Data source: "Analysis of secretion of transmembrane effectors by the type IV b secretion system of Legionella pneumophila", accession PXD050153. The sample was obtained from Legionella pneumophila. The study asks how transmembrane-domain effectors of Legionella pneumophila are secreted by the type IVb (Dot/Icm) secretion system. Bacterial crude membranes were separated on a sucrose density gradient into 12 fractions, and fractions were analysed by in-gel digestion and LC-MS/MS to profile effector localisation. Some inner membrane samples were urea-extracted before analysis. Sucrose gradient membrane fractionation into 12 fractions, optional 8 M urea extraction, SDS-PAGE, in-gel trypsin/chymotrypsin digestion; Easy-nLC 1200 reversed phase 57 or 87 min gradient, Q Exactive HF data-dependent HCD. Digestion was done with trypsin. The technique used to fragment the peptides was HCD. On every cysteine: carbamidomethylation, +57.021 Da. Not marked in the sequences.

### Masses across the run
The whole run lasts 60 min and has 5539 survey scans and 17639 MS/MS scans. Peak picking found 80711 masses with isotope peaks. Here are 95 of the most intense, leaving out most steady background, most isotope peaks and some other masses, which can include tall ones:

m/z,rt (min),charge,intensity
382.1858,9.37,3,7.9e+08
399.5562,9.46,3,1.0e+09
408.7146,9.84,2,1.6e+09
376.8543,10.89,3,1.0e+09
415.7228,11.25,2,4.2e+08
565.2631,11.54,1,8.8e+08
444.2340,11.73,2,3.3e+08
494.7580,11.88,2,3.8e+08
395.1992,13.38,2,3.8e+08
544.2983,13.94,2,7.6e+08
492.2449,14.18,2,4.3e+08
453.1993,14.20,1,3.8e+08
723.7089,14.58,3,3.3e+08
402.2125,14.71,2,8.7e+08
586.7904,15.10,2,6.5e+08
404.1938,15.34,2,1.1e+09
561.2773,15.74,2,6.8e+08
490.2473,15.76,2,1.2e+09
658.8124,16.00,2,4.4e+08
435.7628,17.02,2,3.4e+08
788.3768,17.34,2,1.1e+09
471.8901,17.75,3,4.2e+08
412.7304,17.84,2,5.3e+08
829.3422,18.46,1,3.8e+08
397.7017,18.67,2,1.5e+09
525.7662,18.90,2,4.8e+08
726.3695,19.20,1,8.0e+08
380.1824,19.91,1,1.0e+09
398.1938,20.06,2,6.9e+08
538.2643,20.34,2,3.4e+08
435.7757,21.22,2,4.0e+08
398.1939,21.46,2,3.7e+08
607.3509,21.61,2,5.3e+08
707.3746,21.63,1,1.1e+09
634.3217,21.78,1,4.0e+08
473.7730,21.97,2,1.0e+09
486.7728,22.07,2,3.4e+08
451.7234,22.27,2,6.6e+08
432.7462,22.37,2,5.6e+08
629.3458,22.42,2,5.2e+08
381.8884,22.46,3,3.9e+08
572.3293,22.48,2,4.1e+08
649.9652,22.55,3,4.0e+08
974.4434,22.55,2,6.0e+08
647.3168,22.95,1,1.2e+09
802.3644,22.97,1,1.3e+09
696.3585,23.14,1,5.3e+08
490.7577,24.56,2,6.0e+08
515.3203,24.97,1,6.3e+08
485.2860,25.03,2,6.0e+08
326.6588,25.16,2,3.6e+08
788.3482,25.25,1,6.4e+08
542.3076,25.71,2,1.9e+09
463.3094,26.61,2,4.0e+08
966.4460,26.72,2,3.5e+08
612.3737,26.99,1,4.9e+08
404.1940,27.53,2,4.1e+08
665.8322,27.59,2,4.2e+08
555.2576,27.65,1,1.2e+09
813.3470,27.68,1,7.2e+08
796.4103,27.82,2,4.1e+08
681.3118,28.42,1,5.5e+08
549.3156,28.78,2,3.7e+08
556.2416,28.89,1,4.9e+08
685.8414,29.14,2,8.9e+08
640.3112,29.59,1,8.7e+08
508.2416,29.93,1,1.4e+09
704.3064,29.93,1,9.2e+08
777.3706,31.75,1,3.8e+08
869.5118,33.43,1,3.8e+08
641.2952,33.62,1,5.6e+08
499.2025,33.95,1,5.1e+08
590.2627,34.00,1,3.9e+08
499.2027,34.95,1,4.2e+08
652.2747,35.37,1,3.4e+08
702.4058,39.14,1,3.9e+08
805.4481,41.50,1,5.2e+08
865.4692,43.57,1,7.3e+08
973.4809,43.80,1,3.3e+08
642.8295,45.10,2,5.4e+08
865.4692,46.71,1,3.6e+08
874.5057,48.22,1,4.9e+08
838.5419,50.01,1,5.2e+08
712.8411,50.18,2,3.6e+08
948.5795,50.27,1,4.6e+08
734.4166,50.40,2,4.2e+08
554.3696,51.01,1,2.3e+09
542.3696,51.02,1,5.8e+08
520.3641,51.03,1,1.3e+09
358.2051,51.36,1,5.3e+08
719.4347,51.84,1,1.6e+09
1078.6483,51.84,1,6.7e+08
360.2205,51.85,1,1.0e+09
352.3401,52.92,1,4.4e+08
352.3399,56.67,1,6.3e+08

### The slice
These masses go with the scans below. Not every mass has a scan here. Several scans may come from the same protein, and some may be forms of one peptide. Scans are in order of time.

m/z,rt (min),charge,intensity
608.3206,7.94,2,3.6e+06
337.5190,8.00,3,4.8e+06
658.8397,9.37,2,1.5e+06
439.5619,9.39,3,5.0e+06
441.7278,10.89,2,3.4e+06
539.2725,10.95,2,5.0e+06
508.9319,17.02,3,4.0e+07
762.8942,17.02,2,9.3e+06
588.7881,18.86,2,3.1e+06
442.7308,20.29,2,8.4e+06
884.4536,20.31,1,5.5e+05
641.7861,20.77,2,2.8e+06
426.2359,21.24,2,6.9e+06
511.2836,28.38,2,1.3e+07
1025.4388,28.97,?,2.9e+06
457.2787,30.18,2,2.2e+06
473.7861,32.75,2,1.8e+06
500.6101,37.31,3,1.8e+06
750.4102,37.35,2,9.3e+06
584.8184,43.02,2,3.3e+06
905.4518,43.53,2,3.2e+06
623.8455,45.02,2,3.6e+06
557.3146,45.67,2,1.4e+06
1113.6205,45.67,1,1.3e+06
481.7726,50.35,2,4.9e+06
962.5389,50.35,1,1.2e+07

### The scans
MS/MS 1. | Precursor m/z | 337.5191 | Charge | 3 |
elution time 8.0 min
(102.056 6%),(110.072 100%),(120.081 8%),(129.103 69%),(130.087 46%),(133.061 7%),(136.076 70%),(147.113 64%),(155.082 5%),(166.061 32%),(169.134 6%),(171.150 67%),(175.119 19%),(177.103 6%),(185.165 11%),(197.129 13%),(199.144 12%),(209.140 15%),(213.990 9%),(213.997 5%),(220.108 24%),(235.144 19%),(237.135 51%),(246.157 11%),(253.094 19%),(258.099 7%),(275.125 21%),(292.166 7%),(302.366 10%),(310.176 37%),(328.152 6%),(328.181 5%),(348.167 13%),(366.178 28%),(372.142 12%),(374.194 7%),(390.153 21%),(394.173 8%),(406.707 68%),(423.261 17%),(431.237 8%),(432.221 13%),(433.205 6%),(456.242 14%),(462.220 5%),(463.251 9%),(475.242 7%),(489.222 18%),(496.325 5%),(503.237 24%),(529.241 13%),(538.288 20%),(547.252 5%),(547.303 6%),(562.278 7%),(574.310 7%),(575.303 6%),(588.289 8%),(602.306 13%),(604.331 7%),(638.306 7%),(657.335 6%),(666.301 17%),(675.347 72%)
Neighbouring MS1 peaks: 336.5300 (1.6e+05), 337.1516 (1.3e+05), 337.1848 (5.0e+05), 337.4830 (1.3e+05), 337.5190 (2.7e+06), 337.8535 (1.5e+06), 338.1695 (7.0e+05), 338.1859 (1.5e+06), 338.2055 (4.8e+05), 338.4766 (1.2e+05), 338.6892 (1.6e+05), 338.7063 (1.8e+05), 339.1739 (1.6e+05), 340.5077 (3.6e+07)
Annotation: imm. H 110.072, y(1)-H2O 129.103, y(1)-NH3 130.087, imm. Y 136.076, y(1) 147.113, a(2) 171.150, b(2) 199.144, b(4)^2 237.135, int(HD) 253.094, int(HH) 275.125, y(2)-H2O 292.166, y(2) 310.176, int(HDI) 366.178, int(VHH) 374.194, int(HHD) 390.153, y(6)^2 406.707, y(3) 423.261, y(7)^2 456.242, int(VHHD) 489.222, int(HHDI) 503.237, int(HDIY) 529.241, y(4) 538.288, b(5) 588.289, y(5)-H2O 657.335, y(5) 675.347
Leading candidate: VVHHDIYK
P(correct): 0.99
Alternatives: none

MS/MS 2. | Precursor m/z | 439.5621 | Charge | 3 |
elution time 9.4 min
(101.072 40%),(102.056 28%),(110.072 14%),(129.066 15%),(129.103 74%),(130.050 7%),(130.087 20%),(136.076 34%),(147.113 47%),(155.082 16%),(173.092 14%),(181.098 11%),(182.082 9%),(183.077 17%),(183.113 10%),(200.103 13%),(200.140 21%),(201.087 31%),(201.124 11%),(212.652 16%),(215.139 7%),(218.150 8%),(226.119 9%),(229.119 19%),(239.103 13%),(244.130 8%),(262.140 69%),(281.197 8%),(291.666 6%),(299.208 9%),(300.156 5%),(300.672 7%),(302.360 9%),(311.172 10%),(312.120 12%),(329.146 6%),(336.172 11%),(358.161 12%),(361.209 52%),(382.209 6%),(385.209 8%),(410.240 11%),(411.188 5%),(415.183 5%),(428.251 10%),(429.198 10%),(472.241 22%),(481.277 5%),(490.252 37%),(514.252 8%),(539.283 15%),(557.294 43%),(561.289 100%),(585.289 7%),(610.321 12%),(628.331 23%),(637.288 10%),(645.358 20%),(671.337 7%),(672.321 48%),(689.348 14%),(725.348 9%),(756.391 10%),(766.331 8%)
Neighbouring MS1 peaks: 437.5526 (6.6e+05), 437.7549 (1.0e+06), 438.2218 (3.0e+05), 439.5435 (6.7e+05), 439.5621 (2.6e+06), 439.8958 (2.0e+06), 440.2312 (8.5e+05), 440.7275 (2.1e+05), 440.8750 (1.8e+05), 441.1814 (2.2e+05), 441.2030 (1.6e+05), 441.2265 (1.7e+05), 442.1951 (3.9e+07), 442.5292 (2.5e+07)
Annotation: imm. Q 101.072, imm. E 102.056, y(1)-H2O 129.103, y(1)-NH3 130.087, y(1) 147.113, int(EA-CO) 173.092, int(EA-H2O) 183.077, b(2)-NH3 183.113, int(AQ) 200.103, b(2) 200.140, int(EA) 201.087, int(VE-CO) 201.124, int(VE) 229.119, y(2)-H2O 244.130, y(2) 262.140, b(3)-H2O 281.197, b(3) 299.208, int(AEV) 300.156, int(EAQ) 329.146, y(6)-H2O^2 336.172, int(VEE) 358.161, y(3) 361.209, b(4)-H2O 410.240, int(AEVD) 415.183, b(4) 428.251, int(VEEA) 429.198, y(4)-H2O 472.241, y(4) 490.252, b(5)-H2O 539.283, b(5) 557.294, y(5) 561.289, b(6)-H2O 610.321, b(6) 628.331, y(6)-H2O 671.337, y(6)-NH3 672.321, y(6) 689.348, b(7) 756.391
Leading candidate: AKVEEAQAEVDK
P(correct): 0.99
Alternatives: none

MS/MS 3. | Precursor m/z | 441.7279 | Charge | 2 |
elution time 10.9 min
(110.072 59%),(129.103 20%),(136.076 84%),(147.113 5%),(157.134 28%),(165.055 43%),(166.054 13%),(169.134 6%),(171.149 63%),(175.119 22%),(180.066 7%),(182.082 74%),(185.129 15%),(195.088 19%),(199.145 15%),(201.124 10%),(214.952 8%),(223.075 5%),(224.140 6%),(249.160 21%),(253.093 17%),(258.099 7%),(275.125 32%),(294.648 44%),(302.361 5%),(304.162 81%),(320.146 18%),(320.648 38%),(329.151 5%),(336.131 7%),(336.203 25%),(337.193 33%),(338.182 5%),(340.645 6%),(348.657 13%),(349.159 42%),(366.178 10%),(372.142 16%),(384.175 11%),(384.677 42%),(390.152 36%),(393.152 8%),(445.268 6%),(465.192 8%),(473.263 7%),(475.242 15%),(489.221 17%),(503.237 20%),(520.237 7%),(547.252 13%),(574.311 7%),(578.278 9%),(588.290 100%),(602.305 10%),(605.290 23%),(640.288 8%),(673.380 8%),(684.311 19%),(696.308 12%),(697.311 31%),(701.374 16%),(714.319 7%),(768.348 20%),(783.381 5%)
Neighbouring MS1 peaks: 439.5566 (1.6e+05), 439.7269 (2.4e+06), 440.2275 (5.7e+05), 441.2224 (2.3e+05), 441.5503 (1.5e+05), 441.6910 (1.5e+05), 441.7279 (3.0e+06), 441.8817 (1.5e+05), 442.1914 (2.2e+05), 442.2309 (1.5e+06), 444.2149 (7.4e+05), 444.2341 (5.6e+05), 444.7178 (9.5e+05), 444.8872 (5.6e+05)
Against scan 1, the neutral mass is about 128.09 Da lighter. The peaks in common include scan 1's b(2) and b(5). Shifted by that mass: scan 1's y(2) to 182.082 (y(1) here), y(5) to 547.252 (y(4) here).
Annotation: imm. H 110.072, imm. Y 136.076, a(2) 171.149, y(1) 182.082, b(2) 199.145, b(5)^2 294.648, b(3) 336.203, int(HDI) 366.178, int(HHD) 390.152, a(4) 445.268, b(4) 473.263, int(VHHD) 489.221, int(HHDI) 503.237, y(4) 547.252, b(5) 588.290, a(6) 673.380, y(5) 684.311, b(6) 701.374, y(6) 783.381
Leading candidate: VVHHDIY
P(correct): 0.99
Alternatives: none

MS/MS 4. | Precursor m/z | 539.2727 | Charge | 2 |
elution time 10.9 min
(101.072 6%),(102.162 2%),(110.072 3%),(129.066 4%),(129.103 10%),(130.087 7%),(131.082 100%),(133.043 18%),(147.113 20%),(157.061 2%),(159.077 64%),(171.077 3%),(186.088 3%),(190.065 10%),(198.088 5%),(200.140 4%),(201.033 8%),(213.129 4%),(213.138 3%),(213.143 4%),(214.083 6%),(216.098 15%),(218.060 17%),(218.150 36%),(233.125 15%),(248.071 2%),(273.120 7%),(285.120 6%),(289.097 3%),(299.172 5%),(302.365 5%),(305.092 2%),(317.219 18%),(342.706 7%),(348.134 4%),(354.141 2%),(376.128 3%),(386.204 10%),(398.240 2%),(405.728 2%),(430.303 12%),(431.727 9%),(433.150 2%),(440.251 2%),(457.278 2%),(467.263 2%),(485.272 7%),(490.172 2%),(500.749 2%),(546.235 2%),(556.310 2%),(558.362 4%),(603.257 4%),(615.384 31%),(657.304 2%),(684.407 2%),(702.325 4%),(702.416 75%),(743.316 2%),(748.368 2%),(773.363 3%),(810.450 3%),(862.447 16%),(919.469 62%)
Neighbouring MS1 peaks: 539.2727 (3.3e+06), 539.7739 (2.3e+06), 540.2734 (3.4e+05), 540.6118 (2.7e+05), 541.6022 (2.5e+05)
Annotation: imm. Q 101.072, int(AG) 129.066, y(1)-H2O 129.103, y(1)-NH3 130.087, a(2) 131.082, imm. C(cam) 133.043, y(1) 147.113, b(2) 159.077, int(GQ) 186.088, int(GC-CO) 190.065, b(3)-H2O 198.088, y(2)-H2O 200.140, b(3) 216.098, int(GC) 218.060, y(2) 218.150, int(CS) 248.071, int(SGQ) 273.120, int(AGC) 289.097, int(GQL) 299.172, int(GCS) 305.092, y(3) 317.219, y(7)-H2O^2 342.706, a(4) 348.134, b(4) 376.128, int(SGQL) 386.204, int(GQLV) 398.240, y(4) 430.303, y(8)^2 431.727, int(CSGQ) 433.150, y(5) 558.362, y(6) 615.384, y(7)-H2O 684.407, y(7) 702.416, b(8)-H2O 743.316, y(8) 862.447, y(9) 919.469
Leading candidate: SAGCSGQLVAK
P(correct): 0.99
Alternatives: none

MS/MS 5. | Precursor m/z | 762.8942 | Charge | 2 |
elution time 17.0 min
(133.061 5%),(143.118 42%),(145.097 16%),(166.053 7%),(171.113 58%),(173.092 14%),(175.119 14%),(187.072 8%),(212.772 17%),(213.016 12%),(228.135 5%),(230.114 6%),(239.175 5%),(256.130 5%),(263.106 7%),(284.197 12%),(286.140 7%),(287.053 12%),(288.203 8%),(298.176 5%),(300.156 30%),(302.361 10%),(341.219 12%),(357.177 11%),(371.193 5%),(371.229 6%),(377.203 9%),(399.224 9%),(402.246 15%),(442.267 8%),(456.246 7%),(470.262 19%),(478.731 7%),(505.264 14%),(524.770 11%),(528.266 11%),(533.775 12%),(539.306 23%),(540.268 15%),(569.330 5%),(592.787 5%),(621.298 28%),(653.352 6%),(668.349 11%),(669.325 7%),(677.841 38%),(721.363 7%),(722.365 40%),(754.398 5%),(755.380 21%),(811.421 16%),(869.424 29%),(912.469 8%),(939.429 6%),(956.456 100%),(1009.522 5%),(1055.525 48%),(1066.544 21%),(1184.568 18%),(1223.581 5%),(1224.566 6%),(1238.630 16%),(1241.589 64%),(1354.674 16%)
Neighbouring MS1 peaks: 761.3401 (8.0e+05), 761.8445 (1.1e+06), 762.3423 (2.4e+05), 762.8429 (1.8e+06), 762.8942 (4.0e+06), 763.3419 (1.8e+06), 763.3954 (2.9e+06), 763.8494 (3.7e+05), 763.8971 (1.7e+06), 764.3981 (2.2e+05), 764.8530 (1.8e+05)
Annotation: a(2) 143.118, b(2) 171.113, y(1) 175.119, int(GE) 187.072, int(NL) 228.135, b(3) 284.197, int(GEV) 286.140, y(2) 288.203, int(IGE) 300.156, b(4) 341.219, int(VIGE) 399.224, y(3) 402.246, a(5) 442.267, b(5) 470.262, y(8)^2 478.731, y(9)^2 528.266, y(4) 539.306, b(6) 569.330, y(10)^2 592.787, y(11)^2 621.298, y(5) 668.349, y(12)-NH3^2 669.325, y(12)^2 677.841, y(6) 755.380, y(7) 869.424, y(8)-NH3 939.429, y(8) 956.456, y(9) 1055.525, y(10) 1184.568, y(11)-H2O 1223.581, y(11)-NH3 1224.566, y(11) 1241.589, y(12) 1354.674
Leading candidate: AVIGEVSNSEHNLR
P(correct): 0.99
Alternatives: none

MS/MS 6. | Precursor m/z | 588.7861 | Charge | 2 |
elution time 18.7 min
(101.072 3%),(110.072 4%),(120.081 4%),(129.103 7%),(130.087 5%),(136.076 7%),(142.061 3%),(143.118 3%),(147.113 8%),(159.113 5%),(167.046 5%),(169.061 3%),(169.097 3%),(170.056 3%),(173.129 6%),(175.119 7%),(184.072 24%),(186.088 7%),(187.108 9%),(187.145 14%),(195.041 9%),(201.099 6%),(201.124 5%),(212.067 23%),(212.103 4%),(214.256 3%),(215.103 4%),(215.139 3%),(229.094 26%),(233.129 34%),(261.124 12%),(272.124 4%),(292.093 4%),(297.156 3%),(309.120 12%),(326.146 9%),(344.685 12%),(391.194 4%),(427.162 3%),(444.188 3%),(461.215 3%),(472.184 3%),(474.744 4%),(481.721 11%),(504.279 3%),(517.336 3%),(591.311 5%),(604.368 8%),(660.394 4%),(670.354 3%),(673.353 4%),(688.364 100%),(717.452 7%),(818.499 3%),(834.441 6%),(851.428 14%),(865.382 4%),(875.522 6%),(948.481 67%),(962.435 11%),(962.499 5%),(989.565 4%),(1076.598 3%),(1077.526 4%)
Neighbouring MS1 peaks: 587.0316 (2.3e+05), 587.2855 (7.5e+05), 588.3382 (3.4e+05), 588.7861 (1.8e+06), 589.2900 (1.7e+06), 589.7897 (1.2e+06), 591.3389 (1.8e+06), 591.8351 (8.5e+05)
Annotation: imm. Y 136.076, int(SL-CO) 173.129, y(1) 175.119, a(2) 201.099, int(SL) 201.124, b(2)-NH3 212.067, int(NP) 212.103, b(2) 229.094, int(PY-CO) 233.129, int(PY) 261.124, b(3)-NH3 309.120, b(3) 326.146, y(6)^2 344.685, y(3) 391.194, b(4)-NH3 472.184, y(8)^2 474.744, y(4) 504.279, y(5) 591.311, y(6)-H2O 670.354, y(6) 688.364, y(7) 851.428, y(8) 948.481
Leading candidate: NNPYPSLSER
P(correct): 0.99
Alternatives: none
Likely interfering peptide: VSNGTLSGTIVK [z=2] - y(1) 147.113, b(2) 187.108, y(5) 517.336, y(6) 604.368, y(7) 717.452, y(8) 818.499, y(9) 875.522, y(10) 989.565, y(11) 1076.598

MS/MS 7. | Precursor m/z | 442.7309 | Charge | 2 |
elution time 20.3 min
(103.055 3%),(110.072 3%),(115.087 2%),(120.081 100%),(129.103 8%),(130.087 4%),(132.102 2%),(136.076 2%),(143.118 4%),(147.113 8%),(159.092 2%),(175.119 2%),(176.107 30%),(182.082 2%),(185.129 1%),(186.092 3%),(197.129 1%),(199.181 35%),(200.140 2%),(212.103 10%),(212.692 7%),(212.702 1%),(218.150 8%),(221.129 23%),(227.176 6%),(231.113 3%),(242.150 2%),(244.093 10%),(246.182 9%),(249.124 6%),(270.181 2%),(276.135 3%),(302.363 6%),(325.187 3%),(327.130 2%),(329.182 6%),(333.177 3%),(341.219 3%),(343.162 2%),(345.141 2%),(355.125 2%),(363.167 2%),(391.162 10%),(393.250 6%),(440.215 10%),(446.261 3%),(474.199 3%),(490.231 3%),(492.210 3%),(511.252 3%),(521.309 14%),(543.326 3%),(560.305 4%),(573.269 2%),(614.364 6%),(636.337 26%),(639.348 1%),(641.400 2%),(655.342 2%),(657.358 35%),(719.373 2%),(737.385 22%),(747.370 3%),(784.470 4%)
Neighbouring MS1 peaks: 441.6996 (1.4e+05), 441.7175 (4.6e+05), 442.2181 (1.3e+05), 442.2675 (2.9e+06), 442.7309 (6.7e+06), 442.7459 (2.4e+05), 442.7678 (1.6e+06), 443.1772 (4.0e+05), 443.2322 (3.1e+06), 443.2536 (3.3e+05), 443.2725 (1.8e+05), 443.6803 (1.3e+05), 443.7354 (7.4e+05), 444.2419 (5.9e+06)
Annotation: imm. F 120.081, y(1)-H2O 129.103, y(1)-NH3 130.087, y(1) 147.113, a(2) 221.129, b(2)-H2O 231.113, int(DGA) 244.093, y(2) 246.182, b(2) 249.124, int(GAF) 276.135, int(TDGA) 345.141, int(DGAF) 391.162, y(3) 393.250, b(5)-H2O 474.199, b(5) 492.210, y(5) 521.309, y(6) 636.337, y(7)-H2O 719.373, y(7) 737.385
Leading candidate: FTDGAFVK
P(correct): 0.99
Alternatives: none

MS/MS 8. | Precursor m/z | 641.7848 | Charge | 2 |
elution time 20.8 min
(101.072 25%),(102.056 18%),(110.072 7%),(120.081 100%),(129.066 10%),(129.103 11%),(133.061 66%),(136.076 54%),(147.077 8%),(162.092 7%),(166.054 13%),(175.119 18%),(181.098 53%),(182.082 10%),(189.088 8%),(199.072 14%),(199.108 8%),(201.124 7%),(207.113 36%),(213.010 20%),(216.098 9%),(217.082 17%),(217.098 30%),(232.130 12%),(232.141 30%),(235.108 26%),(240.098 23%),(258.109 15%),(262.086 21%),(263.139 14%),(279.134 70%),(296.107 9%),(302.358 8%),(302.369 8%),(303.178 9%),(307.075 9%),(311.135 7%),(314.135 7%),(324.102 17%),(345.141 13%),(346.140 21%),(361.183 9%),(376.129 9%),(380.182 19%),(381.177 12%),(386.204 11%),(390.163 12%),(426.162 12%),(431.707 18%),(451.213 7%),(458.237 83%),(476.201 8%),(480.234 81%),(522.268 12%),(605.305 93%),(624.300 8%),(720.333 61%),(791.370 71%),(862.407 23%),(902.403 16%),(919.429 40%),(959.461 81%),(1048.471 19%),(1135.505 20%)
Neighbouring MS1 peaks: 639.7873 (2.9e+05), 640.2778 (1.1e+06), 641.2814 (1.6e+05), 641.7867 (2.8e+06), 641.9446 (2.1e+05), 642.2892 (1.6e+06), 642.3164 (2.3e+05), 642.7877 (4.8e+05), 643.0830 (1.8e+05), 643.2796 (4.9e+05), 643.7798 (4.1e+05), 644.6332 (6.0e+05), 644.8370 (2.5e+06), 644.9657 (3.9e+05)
Annotation: -
Leading candidate: no reliable match

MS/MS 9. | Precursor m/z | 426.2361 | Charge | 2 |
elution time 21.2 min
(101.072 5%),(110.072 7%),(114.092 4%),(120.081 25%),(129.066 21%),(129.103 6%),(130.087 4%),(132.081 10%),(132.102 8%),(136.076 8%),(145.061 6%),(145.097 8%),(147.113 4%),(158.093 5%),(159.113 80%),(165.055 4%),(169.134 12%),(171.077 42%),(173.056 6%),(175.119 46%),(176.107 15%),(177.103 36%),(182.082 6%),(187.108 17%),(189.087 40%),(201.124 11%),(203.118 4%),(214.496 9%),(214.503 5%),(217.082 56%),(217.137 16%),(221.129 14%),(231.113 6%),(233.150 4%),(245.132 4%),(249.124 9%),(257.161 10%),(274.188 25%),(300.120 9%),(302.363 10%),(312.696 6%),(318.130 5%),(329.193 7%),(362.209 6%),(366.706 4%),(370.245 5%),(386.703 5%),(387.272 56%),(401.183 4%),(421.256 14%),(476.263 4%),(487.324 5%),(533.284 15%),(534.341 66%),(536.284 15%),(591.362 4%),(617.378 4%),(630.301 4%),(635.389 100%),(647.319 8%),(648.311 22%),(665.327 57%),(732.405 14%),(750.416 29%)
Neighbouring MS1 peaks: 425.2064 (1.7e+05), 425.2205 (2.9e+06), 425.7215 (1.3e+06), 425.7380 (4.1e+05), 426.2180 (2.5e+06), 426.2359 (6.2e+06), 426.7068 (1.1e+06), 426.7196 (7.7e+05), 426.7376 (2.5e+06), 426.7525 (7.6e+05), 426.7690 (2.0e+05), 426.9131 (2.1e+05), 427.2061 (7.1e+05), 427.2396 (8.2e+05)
Annotation: imm. F 120.081, y(1)-NH3 158.093, y(1) 175.119, a(2) 189.087, b(2) 217.082, int(TF-CO) 221.129, int(TF-H2O) 231.113, int(TF) 249.124, y(2)-NH3 257.161, y(2) 274.188, b(3)-H2O 300.120, b(3) 318.130, int(TFI) 362.209, y(6)-H2O^2 366.706, y(3)-NH3 370.245, y(3) 387.272, y(4) 534.341, y(5)-H2O 617.378, y(5) 635.389, y(6)-H2O 732.405, y(6) 750.416
Leading candidate: TDTFIVR
P(correct): 0.99
Alternatives: none

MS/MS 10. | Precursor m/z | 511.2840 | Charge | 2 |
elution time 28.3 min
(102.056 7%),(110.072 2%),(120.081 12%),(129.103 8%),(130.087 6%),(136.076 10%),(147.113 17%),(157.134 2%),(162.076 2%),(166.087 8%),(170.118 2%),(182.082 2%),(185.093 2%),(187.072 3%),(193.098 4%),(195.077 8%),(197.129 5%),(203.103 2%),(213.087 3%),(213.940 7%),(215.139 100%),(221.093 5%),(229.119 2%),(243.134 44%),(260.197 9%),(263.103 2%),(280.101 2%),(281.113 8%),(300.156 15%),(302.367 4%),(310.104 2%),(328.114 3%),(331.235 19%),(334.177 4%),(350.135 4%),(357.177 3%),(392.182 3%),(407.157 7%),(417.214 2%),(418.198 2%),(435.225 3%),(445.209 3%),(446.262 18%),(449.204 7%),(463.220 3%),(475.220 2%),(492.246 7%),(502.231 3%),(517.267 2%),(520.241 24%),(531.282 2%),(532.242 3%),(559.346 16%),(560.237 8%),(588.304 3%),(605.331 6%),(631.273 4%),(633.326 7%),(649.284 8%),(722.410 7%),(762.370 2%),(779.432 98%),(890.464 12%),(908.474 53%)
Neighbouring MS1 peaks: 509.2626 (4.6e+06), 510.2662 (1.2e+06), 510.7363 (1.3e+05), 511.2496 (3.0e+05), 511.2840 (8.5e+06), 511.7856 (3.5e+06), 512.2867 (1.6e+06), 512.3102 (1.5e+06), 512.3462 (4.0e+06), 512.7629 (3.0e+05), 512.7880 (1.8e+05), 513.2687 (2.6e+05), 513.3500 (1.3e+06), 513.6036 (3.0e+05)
Annotation: imm. E 102.056, y(1)-H2O 129.103, y(1)-NH3 130.087, imm. Y 136.076, y(1) 147.113, int(EG) 187.072, int(GY-CO) 193.098, a(2) 215.139, int(GY) 221.093, int(LD) 229.119, b(2) 243.134, y(2) 260.197, b(3) 300.156, y(3) 331.235, int(GYL) 334.177, int(EGY) 350.135, int(YLD) 392.182, a(4) 435.225, b(4)-H2O 445.209, y(4) 446.262, int(GYLD) 449.204, b(4) 463.220, y(5) 559.346, y(6) 722.410, b(7) 762.370, y(7) 779.432, y(8)-H2O 890.464, y(8) 908.474
Leading candidate: IEGYLDAIK
P(correct): 0.99
Alternatives: none

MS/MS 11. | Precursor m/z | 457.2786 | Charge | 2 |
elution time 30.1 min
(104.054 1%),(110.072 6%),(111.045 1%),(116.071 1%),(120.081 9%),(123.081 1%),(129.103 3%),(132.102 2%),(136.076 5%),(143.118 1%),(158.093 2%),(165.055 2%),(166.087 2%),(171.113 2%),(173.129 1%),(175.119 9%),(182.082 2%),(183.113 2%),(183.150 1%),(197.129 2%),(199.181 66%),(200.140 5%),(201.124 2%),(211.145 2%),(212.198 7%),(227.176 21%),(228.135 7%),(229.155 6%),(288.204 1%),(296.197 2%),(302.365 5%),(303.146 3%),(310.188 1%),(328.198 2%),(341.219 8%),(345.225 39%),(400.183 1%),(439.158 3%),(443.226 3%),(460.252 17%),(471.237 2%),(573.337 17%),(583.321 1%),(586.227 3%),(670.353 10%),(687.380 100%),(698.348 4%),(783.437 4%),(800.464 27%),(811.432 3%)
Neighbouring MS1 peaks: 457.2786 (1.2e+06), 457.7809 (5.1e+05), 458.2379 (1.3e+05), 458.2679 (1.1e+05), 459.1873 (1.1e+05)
Annotation: int(GL-CO) 143.118, y(1)-NH3 158.093, int(GL) 171.113, y(1) 175.119, a(2) 199.181, int(LN-CO) 200.140, b(2) 227.176, int(LN) 228.135, y(2) 288.204, y(3)-NH3 328.198, b(3) 341.219, y(3) 345.225, int(NIDG) 400.183, y(4)-NH3 443.226, y(4) 460.252, y(5) 573.337, y(6)-NH3 670.353, y(6) 687.380, y(7)-NH3 783.437, y(7) 800.464
Leading candidate: ILNIDGLR
P(correct): 0.99
Alternatives: none

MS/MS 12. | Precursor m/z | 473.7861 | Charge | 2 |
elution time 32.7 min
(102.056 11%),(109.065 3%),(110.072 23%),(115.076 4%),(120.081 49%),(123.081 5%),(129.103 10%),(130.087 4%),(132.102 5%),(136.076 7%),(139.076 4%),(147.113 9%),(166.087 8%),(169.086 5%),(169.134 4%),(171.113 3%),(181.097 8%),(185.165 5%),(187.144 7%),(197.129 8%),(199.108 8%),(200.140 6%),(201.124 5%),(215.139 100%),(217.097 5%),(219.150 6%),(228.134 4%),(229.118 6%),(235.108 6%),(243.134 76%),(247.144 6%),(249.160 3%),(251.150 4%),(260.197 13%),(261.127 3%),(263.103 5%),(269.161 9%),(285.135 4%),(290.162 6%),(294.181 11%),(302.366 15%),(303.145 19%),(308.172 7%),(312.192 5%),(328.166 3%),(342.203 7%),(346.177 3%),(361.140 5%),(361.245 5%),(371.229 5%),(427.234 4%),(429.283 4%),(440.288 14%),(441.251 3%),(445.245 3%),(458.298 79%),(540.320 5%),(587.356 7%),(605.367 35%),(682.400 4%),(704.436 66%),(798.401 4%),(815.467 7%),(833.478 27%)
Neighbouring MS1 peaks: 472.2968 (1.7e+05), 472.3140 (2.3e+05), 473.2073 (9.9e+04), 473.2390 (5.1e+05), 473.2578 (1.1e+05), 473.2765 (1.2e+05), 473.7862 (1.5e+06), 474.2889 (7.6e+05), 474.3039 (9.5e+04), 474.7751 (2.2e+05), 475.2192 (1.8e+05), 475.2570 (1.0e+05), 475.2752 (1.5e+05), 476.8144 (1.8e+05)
Annotation: imm. E 102.056, imm. F 120.081, y(1)-H2O 129.103, y(1)-NH3 130.087, y(1) 147.113, int(PT-CO) 171.113, int(PT-H2O) 181.097, int(PT) 199.108, int(EV-CO) 201.124, a(2) 215.139, int(VF-CO) 219.150, int(EV) 229.118, b(2) 243.134, int(VF) 247.144, y(2) 260.197, y(5)-H2O^2 294.181, int(PTI) 312.192, int(FPT-H2O) 328.166, b(3) 342.203, int(FPT) 346.177, y(3) 361.245, y(4)-H2O 440.288, int(VFPT) 445.245, y(4) 458.298, y(5)-H2O 587.356, y(5) 605.367, y(6) 704.436, y(7)-H2O 815.467, y(7) 833.478
Leading candidate: LEVFPTIK
P(correct): 0.99
Alternatives: none

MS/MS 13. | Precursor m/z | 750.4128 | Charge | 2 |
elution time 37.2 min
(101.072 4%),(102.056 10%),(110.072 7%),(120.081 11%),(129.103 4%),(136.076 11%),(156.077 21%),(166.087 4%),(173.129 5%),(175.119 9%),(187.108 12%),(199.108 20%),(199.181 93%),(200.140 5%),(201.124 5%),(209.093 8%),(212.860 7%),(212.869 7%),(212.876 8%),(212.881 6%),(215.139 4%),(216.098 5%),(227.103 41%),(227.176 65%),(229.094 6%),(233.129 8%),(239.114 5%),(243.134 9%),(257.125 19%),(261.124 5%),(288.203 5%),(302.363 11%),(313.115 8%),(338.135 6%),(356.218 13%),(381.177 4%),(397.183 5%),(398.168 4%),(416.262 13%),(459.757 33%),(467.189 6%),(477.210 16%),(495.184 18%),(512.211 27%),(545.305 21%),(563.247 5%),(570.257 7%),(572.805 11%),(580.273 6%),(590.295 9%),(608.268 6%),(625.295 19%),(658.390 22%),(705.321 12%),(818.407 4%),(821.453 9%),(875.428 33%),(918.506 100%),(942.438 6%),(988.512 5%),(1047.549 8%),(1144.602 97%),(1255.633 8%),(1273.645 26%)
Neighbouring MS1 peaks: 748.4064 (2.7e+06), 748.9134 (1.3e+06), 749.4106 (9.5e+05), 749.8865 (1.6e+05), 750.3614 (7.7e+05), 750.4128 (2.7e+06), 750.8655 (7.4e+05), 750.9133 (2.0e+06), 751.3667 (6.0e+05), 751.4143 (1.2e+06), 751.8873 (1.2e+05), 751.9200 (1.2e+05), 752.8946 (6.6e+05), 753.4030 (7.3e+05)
Annotation: imm. Q 101.072, imm. E 102.056, imm. Y 136.076, y(1) 175.119, int(EP-CO) 199.108, a(2) 199.181, int(EP-H2O) 209.093, int(IE-CO) 215.139, int(EP) 227.103, b(2) 227.176, int(PY-CO) 233.129, int(IE) 243.134, int(PY) 261.124, y(2) 288.203, b(3) 356.218, y(3) 416.262, y(7)^2 459.757, y(4) 545.305, y(9)^2 572.805, y(5) 658.390, y(6) 821.453, y(7) 918.506, y(8) 1047.549, y(9) 1144.602, y(10)-H2O 1255.633, y(10) 1273.645
Leading candidate: IIEPEPYLEQLR
P(correct): 0.99
Alternatives: none

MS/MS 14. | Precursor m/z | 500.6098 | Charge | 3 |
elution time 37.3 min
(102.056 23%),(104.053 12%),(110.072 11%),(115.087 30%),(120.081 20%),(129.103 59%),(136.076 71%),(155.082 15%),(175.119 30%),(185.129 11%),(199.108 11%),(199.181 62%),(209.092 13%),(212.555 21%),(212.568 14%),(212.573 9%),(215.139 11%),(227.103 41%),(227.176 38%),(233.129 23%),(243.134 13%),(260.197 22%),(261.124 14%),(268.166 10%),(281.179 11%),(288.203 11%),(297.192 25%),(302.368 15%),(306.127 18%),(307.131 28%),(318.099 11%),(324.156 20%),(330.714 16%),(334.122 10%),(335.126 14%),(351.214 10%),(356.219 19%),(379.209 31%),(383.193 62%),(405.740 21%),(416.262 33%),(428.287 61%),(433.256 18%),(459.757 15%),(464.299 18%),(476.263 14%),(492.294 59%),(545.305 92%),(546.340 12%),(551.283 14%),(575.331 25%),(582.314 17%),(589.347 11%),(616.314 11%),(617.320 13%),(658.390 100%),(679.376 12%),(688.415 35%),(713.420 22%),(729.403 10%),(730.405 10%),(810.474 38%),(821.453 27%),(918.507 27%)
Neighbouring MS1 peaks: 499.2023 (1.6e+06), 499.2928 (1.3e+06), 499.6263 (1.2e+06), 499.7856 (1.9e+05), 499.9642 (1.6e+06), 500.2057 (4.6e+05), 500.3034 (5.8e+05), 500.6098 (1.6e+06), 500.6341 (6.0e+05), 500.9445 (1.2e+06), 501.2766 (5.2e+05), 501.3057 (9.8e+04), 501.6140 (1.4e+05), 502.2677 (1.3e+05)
Same neutral mass as scan 13, at another charge and at about the same time. Shared peaks include that scan's y(1), y(2), y(3), y(4), y(5), y(6), y(7) and y(7)^2.
Annotation: imm. E 102.056, imm. Y 136.076, y(1) 175.119, a(2) 199.181, b(2) 227.176, y(2) 288.203, int(PEP) 324.156, b(3) 356.219, y(3) 416.262, y(7)^2 459.757, y(4) 545.305, b(5) 582.314, y(5) 658.390, y(6) 821.453, y(7) 918.507
Leading candidate: IIEPEPYLEQLR
P(correct): 0.99
Alternatives: none

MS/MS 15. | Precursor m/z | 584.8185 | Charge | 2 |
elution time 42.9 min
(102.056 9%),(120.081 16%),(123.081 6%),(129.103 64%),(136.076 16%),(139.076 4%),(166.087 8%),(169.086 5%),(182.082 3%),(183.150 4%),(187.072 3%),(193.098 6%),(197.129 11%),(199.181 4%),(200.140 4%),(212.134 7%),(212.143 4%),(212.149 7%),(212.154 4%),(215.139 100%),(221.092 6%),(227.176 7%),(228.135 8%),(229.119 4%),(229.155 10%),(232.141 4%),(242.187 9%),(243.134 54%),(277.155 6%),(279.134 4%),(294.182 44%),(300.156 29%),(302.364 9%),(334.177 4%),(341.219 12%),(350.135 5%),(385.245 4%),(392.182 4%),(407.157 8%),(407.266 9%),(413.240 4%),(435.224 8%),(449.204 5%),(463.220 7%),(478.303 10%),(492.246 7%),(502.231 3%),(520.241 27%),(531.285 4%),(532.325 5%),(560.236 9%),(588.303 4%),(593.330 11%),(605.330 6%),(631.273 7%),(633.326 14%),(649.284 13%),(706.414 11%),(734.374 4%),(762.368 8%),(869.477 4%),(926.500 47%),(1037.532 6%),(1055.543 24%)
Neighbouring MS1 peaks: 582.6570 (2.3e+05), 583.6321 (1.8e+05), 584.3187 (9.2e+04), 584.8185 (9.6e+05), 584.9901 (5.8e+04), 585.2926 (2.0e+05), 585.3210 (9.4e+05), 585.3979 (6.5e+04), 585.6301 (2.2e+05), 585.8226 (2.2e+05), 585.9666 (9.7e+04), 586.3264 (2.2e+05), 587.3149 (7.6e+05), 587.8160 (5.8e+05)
Relative to scan 10, this peptide measures about 147.07 Da heavier. Shared peaks include scan 10's b(2), b(3), b(4) and b(7). Moved by the same mass: that scan's y(1) to 294.182 (y(2) here), y(2) to 407.266 (y(3) here), y(3) to 478.303 (y(4) here), y(4) to 593.330 (y(5) here), y(5) to 706.414 (y(6) here).
Annotation: imm. E 102.056, imm. F 120.081, imm. Y 136.076, y(1) 166.087, int(EG) 187.072, int(GY-CO) 193.098, a(2) 215.139, int(GY) 221.092, int(LD) 229.119, int(IK) 242.187, b(2) 243.134, y(2)-NH3 277.155, y(2) 294.182, b(3) 300.156, int(GYL) 334.177, int(EGY) 350.135, int(YLD) 392.182, y(3) 407.266, int(LDAI) 413.240, a(4) 435.224, int(GYLD) 449.204, b(4) 463.220, y(4) 478.303, y(5) 593.330, y(6) 706.414, a(7) 734.374, b(7) 762.368, y(7) 869.477, y(8) 926.500, y(9)-H2O 1037.532, y(9) 1055.543
Leading candidate: IEGYLDAIKF
P(correct): 0.99
Alternatives: none

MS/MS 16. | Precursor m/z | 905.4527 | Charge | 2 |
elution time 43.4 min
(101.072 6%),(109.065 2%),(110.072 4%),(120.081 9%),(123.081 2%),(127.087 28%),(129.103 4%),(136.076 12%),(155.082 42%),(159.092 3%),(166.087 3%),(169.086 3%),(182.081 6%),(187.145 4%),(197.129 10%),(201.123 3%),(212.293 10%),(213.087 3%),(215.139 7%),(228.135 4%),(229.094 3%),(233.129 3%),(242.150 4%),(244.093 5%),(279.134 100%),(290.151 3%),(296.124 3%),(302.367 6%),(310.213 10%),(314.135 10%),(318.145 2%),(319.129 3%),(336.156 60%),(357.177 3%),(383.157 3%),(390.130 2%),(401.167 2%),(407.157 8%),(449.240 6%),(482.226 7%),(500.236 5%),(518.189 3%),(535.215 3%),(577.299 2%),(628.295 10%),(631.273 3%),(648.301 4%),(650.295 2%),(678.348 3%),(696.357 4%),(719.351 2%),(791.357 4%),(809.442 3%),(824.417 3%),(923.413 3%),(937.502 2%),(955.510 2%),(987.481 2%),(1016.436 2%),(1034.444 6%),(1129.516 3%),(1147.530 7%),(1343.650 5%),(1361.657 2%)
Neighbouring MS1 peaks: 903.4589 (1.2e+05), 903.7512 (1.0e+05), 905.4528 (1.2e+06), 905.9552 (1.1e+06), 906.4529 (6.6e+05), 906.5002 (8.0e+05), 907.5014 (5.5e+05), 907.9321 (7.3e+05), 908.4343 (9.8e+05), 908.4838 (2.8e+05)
Annotation: imm. Q 101.072, int(GP-CO) 127.087, imm. Y 136.076, int(GP) 155.082, y(1) 182.081, a(2) 187.145, b(2)-H2O 197.129, int(PD) 213.087, b(2) 215.139, int(VQ) 228.135, int(QI) 242.150, int(DQ) 244.093, y(2) 279.134, int(PDT-H2O) 296.124, b(3)-H2O 310.213, int(PDT) 314.135, y(3)-H2O 318.145, y(3) 336.156, int(DQI) 357.177, int(PDTS) 401.167, int(QYD) 407.157, y(4) 449.240, int(PDTSV) 500.236, int(QYDQ) 535.215, y(5) 577.299, int(PDTSVQ) 628.295, b(8)-H2O 809.442, b(9)-H2O 937.502, b(9) 955.510, b(12)-H2O 1343.650, b(12) 1361.657
Leading candidate: LTIPDTSVQYDQIGPY
P(correct): 0.90
Alternatives: none

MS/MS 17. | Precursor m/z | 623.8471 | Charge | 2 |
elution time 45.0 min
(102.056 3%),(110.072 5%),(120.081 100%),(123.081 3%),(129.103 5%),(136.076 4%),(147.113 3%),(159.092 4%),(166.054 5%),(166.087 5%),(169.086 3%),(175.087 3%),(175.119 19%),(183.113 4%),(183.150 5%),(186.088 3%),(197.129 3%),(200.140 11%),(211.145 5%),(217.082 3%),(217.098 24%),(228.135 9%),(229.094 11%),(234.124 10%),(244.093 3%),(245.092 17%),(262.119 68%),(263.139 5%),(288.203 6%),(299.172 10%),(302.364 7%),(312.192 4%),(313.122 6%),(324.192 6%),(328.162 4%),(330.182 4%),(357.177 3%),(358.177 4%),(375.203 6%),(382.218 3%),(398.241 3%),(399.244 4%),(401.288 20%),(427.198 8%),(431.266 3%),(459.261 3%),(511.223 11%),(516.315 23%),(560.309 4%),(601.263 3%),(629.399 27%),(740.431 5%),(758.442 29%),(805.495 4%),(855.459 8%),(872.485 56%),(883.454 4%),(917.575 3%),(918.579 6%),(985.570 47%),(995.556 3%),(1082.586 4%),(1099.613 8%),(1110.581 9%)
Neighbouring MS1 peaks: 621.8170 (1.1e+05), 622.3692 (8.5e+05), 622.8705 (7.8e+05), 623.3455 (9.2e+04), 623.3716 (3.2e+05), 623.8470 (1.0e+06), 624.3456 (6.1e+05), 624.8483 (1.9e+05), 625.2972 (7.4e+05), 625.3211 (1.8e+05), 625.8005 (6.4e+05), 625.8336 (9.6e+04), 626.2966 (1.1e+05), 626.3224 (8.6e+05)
Annotation: imm. E 102.056, imm. F 120.081, y(1) 175.119, int(NL-CO) 200.140, int(NL) 228.135, a(2) 234.124, int(NE) 244.093, b(2)-NH3 245.092, b(2) 262.119, y(2) 288.203, int(LNE) 357.177, b(3)-NH3 358.177, b(3) 375.203, y(3) 401.288, y(4) 516.315, b(5)-NH3 601.263, y(5) 629.399, y(6)-H2O 740.431, y(6) 758.442, y(7)-NH3 855.459, y(7) 872.485, y(8) 985.570, y(9)-NH3 1082.586, y(9) 1099.613
Leading candidate: FNLNELDLIR
P(correct): 0.99
Alternatives: none

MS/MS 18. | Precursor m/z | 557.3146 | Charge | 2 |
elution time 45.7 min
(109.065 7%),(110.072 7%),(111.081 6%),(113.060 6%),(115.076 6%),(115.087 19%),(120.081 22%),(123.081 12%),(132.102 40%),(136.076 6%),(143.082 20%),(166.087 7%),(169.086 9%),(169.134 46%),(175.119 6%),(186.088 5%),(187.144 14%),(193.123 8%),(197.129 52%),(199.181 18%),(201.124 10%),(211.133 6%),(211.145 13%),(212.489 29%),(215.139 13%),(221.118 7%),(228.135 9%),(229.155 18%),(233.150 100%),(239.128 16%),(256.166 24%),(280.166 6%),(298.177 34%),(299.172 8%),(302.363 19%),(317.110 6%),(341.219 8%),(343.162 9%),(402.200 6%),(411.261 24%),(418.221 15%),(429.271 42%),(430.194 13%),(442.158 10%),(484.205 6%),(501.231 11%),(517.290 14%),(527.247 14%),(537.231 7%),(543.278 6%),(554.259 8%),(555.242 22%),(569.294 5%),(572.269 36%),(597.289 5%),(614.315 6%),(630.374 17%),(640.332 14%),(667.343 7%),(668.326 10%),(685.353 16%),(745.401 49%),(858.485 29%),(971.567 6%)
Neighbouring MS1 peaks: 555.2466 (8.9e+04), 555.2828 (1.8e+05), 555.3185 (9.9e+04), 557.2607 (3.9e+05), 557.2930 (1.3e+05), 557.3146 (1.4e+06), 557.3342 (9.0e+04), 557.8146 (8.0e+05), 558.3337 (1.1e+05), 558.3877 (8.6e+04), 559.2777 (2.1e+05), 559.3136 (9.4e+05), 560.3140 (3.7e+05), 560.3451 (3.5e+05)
Annotation: a(2) 115.087, y(1) 132.102, b(2) 143.082, y(2)-H2O 215.139, y(2) 233.150, int(PVT-H2O) 280.166, int(PVT) 298.177, int(SDN) 317.110, int(NLI) 341.219, int(DNL) 343.162, y(4)-H2O 411.261, y(4) 429.271, int(SDNL) 430.194, b(5)-NH3 442.158, b(6)-H2O 554.259, b(6)-NH3 555.242, b(6) 572.269, b(7)-H2O 667.343, b(7)-NH3 668.326, b(7) 685.353
Leading candidate: AASDNLIPVTL
P(correct): 0.99
Alternatives: none

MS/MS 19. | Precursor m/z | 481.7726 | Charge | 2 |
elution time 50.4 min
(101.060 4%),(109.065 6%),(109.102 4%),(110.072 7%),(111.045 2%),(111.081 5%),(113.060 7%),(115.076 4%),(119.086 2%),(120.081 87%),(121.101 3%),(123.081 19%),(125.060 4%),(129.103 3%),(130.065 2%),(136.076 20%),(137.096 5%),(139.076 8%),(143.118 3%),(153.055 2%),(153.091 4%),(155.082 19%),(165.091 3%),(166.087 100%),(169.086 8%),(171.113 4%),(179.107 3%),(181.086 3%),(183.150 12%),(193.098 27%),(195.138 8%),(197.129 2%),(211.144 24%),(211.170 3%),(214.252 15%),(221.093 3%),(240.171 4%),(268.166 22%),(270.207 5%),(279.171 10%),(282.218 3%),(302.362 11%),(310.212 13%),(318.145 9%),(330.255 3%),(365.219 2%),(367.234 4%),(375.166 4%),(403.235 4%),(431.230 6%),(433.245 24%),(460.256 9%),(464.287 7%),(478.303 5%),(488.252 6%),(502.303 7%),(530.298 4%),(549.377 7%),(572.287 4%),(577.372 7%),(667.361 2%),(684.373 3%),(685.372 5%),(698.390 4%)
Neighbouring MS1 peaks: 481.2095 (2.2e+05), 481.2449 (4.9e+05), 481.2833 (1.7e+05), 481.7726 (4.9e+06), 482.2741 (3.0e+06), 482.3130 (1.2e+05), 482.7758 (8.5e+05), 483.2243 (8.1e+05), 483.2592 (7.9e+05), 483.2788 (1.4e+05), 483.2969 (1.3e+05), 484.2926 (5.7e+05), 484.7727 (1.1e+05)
Annotation: imm. F 120.081, imm. Y 136.076, int(GL-CO) 143.118, int(PG) 155.082, y(1) 166.087, int(GL) 171.113, int(PL-CO) 183.150, a(2) 193.098, int(VP) 197.129, int(PL) 211.144, b(2) 221.093, int(PGL) 268.166, y(2) 279.171, int(PLV) 310.212, b(3) 318.145, int(LVPG) 367.234, a(4) 403.235, b(4) 431.230, y(4) 433.245, int(PLVPG) 464.287, a(5) 502.303, b(5) 530.298, int(PLVPGL) 577.372, b(7) 684.373
Leading candidate: GYPLVPGLF
P(correct): 0.98
Alternatives: none

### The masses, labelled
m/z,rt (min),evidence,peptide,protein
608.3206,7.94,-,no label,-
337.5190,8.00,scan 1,VVHHDIYK,rplB
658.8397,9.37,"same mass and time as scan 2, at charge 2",AKVEEAQAEVDK,lmxE
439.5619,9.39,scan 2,AKVEEAQAEVDK,lmxE
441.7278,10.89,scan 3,VVHHDIY,rplB
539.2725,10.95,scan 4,SAGCSGQLVAK,rplB
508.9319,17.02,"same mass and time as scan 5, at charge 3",AVIGEVSNSEHNLR,rplB
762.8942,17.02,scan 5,AVIGEVSNSEHNLR,rplB
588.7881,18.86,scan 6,NNPYPSLSER,Aldehyde dehydrogenase (A0AAN5SZN5)
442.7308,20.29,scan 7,FTDGAFVK,lmxE
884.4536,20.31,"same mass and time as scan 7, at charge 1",FTDGAFVK,lmxE
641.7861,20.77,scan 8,no label,-
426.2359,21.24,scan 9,TDTFIVR,rplB
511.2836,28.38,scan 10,IEGYLDAIK,lmxE
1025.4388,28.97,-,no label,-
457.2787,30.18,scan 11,ILNIDGLR,manB
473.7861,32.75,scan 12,LEVFPTIK,Aldehyde dehydrogenase (A0AAN5SZN5)
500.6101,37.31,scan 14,IIEPEPYLEQLR,lmxE
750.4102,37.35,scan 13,IIEPEPYLEQLR,lmxE
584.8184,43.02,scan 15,IEGYLDAIKF,lmxE
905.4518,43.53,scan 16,LTIPDTSVQYDQIGPY,lmxE
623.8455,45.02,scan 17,FNLNELDLIR,lmxE
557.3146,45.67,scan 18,AASDNLIPVTL,Aldehyde dehydrogenase (A0AAN5SZN5)
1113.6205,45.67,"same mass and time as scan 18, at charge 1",AASDNLIPVTL,Aldehyde dehydrogenase (A0AAN5SZN5)
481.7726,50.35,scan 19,GYPLVPGLF,lmxE
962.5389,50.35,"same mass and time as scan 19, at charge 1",GYPLVPGLF,lmxE

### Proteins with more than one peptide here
- Scans 1, 3, 4, 5 and 9: 5 peptides of Large ribosomal subunit protein uL2 (rplB, Q5ZYP0). These scans cover residues 19-26, 157-167, 190-203 and 264-270 of its 275 residues.
- Scans 2, 7, 10, 13, 14, 15, 16, 17 and 19: 8 peptides of Efflux RND transporter periplasmic adaptor subunit (lmxE, Q8RNR1). These scans cover residues 79-95, 102-113, 155-166, 223-232, 292-300 and 314-329 of its 388 residues.
- Scans 6, 12 and 18: 3 peptides of Aldehyde dehydrogenase (JBJ86_01755, A0AAN5SZN5). These scans cover residues 16-25, 62-69 and 199-209 of its 467 residues.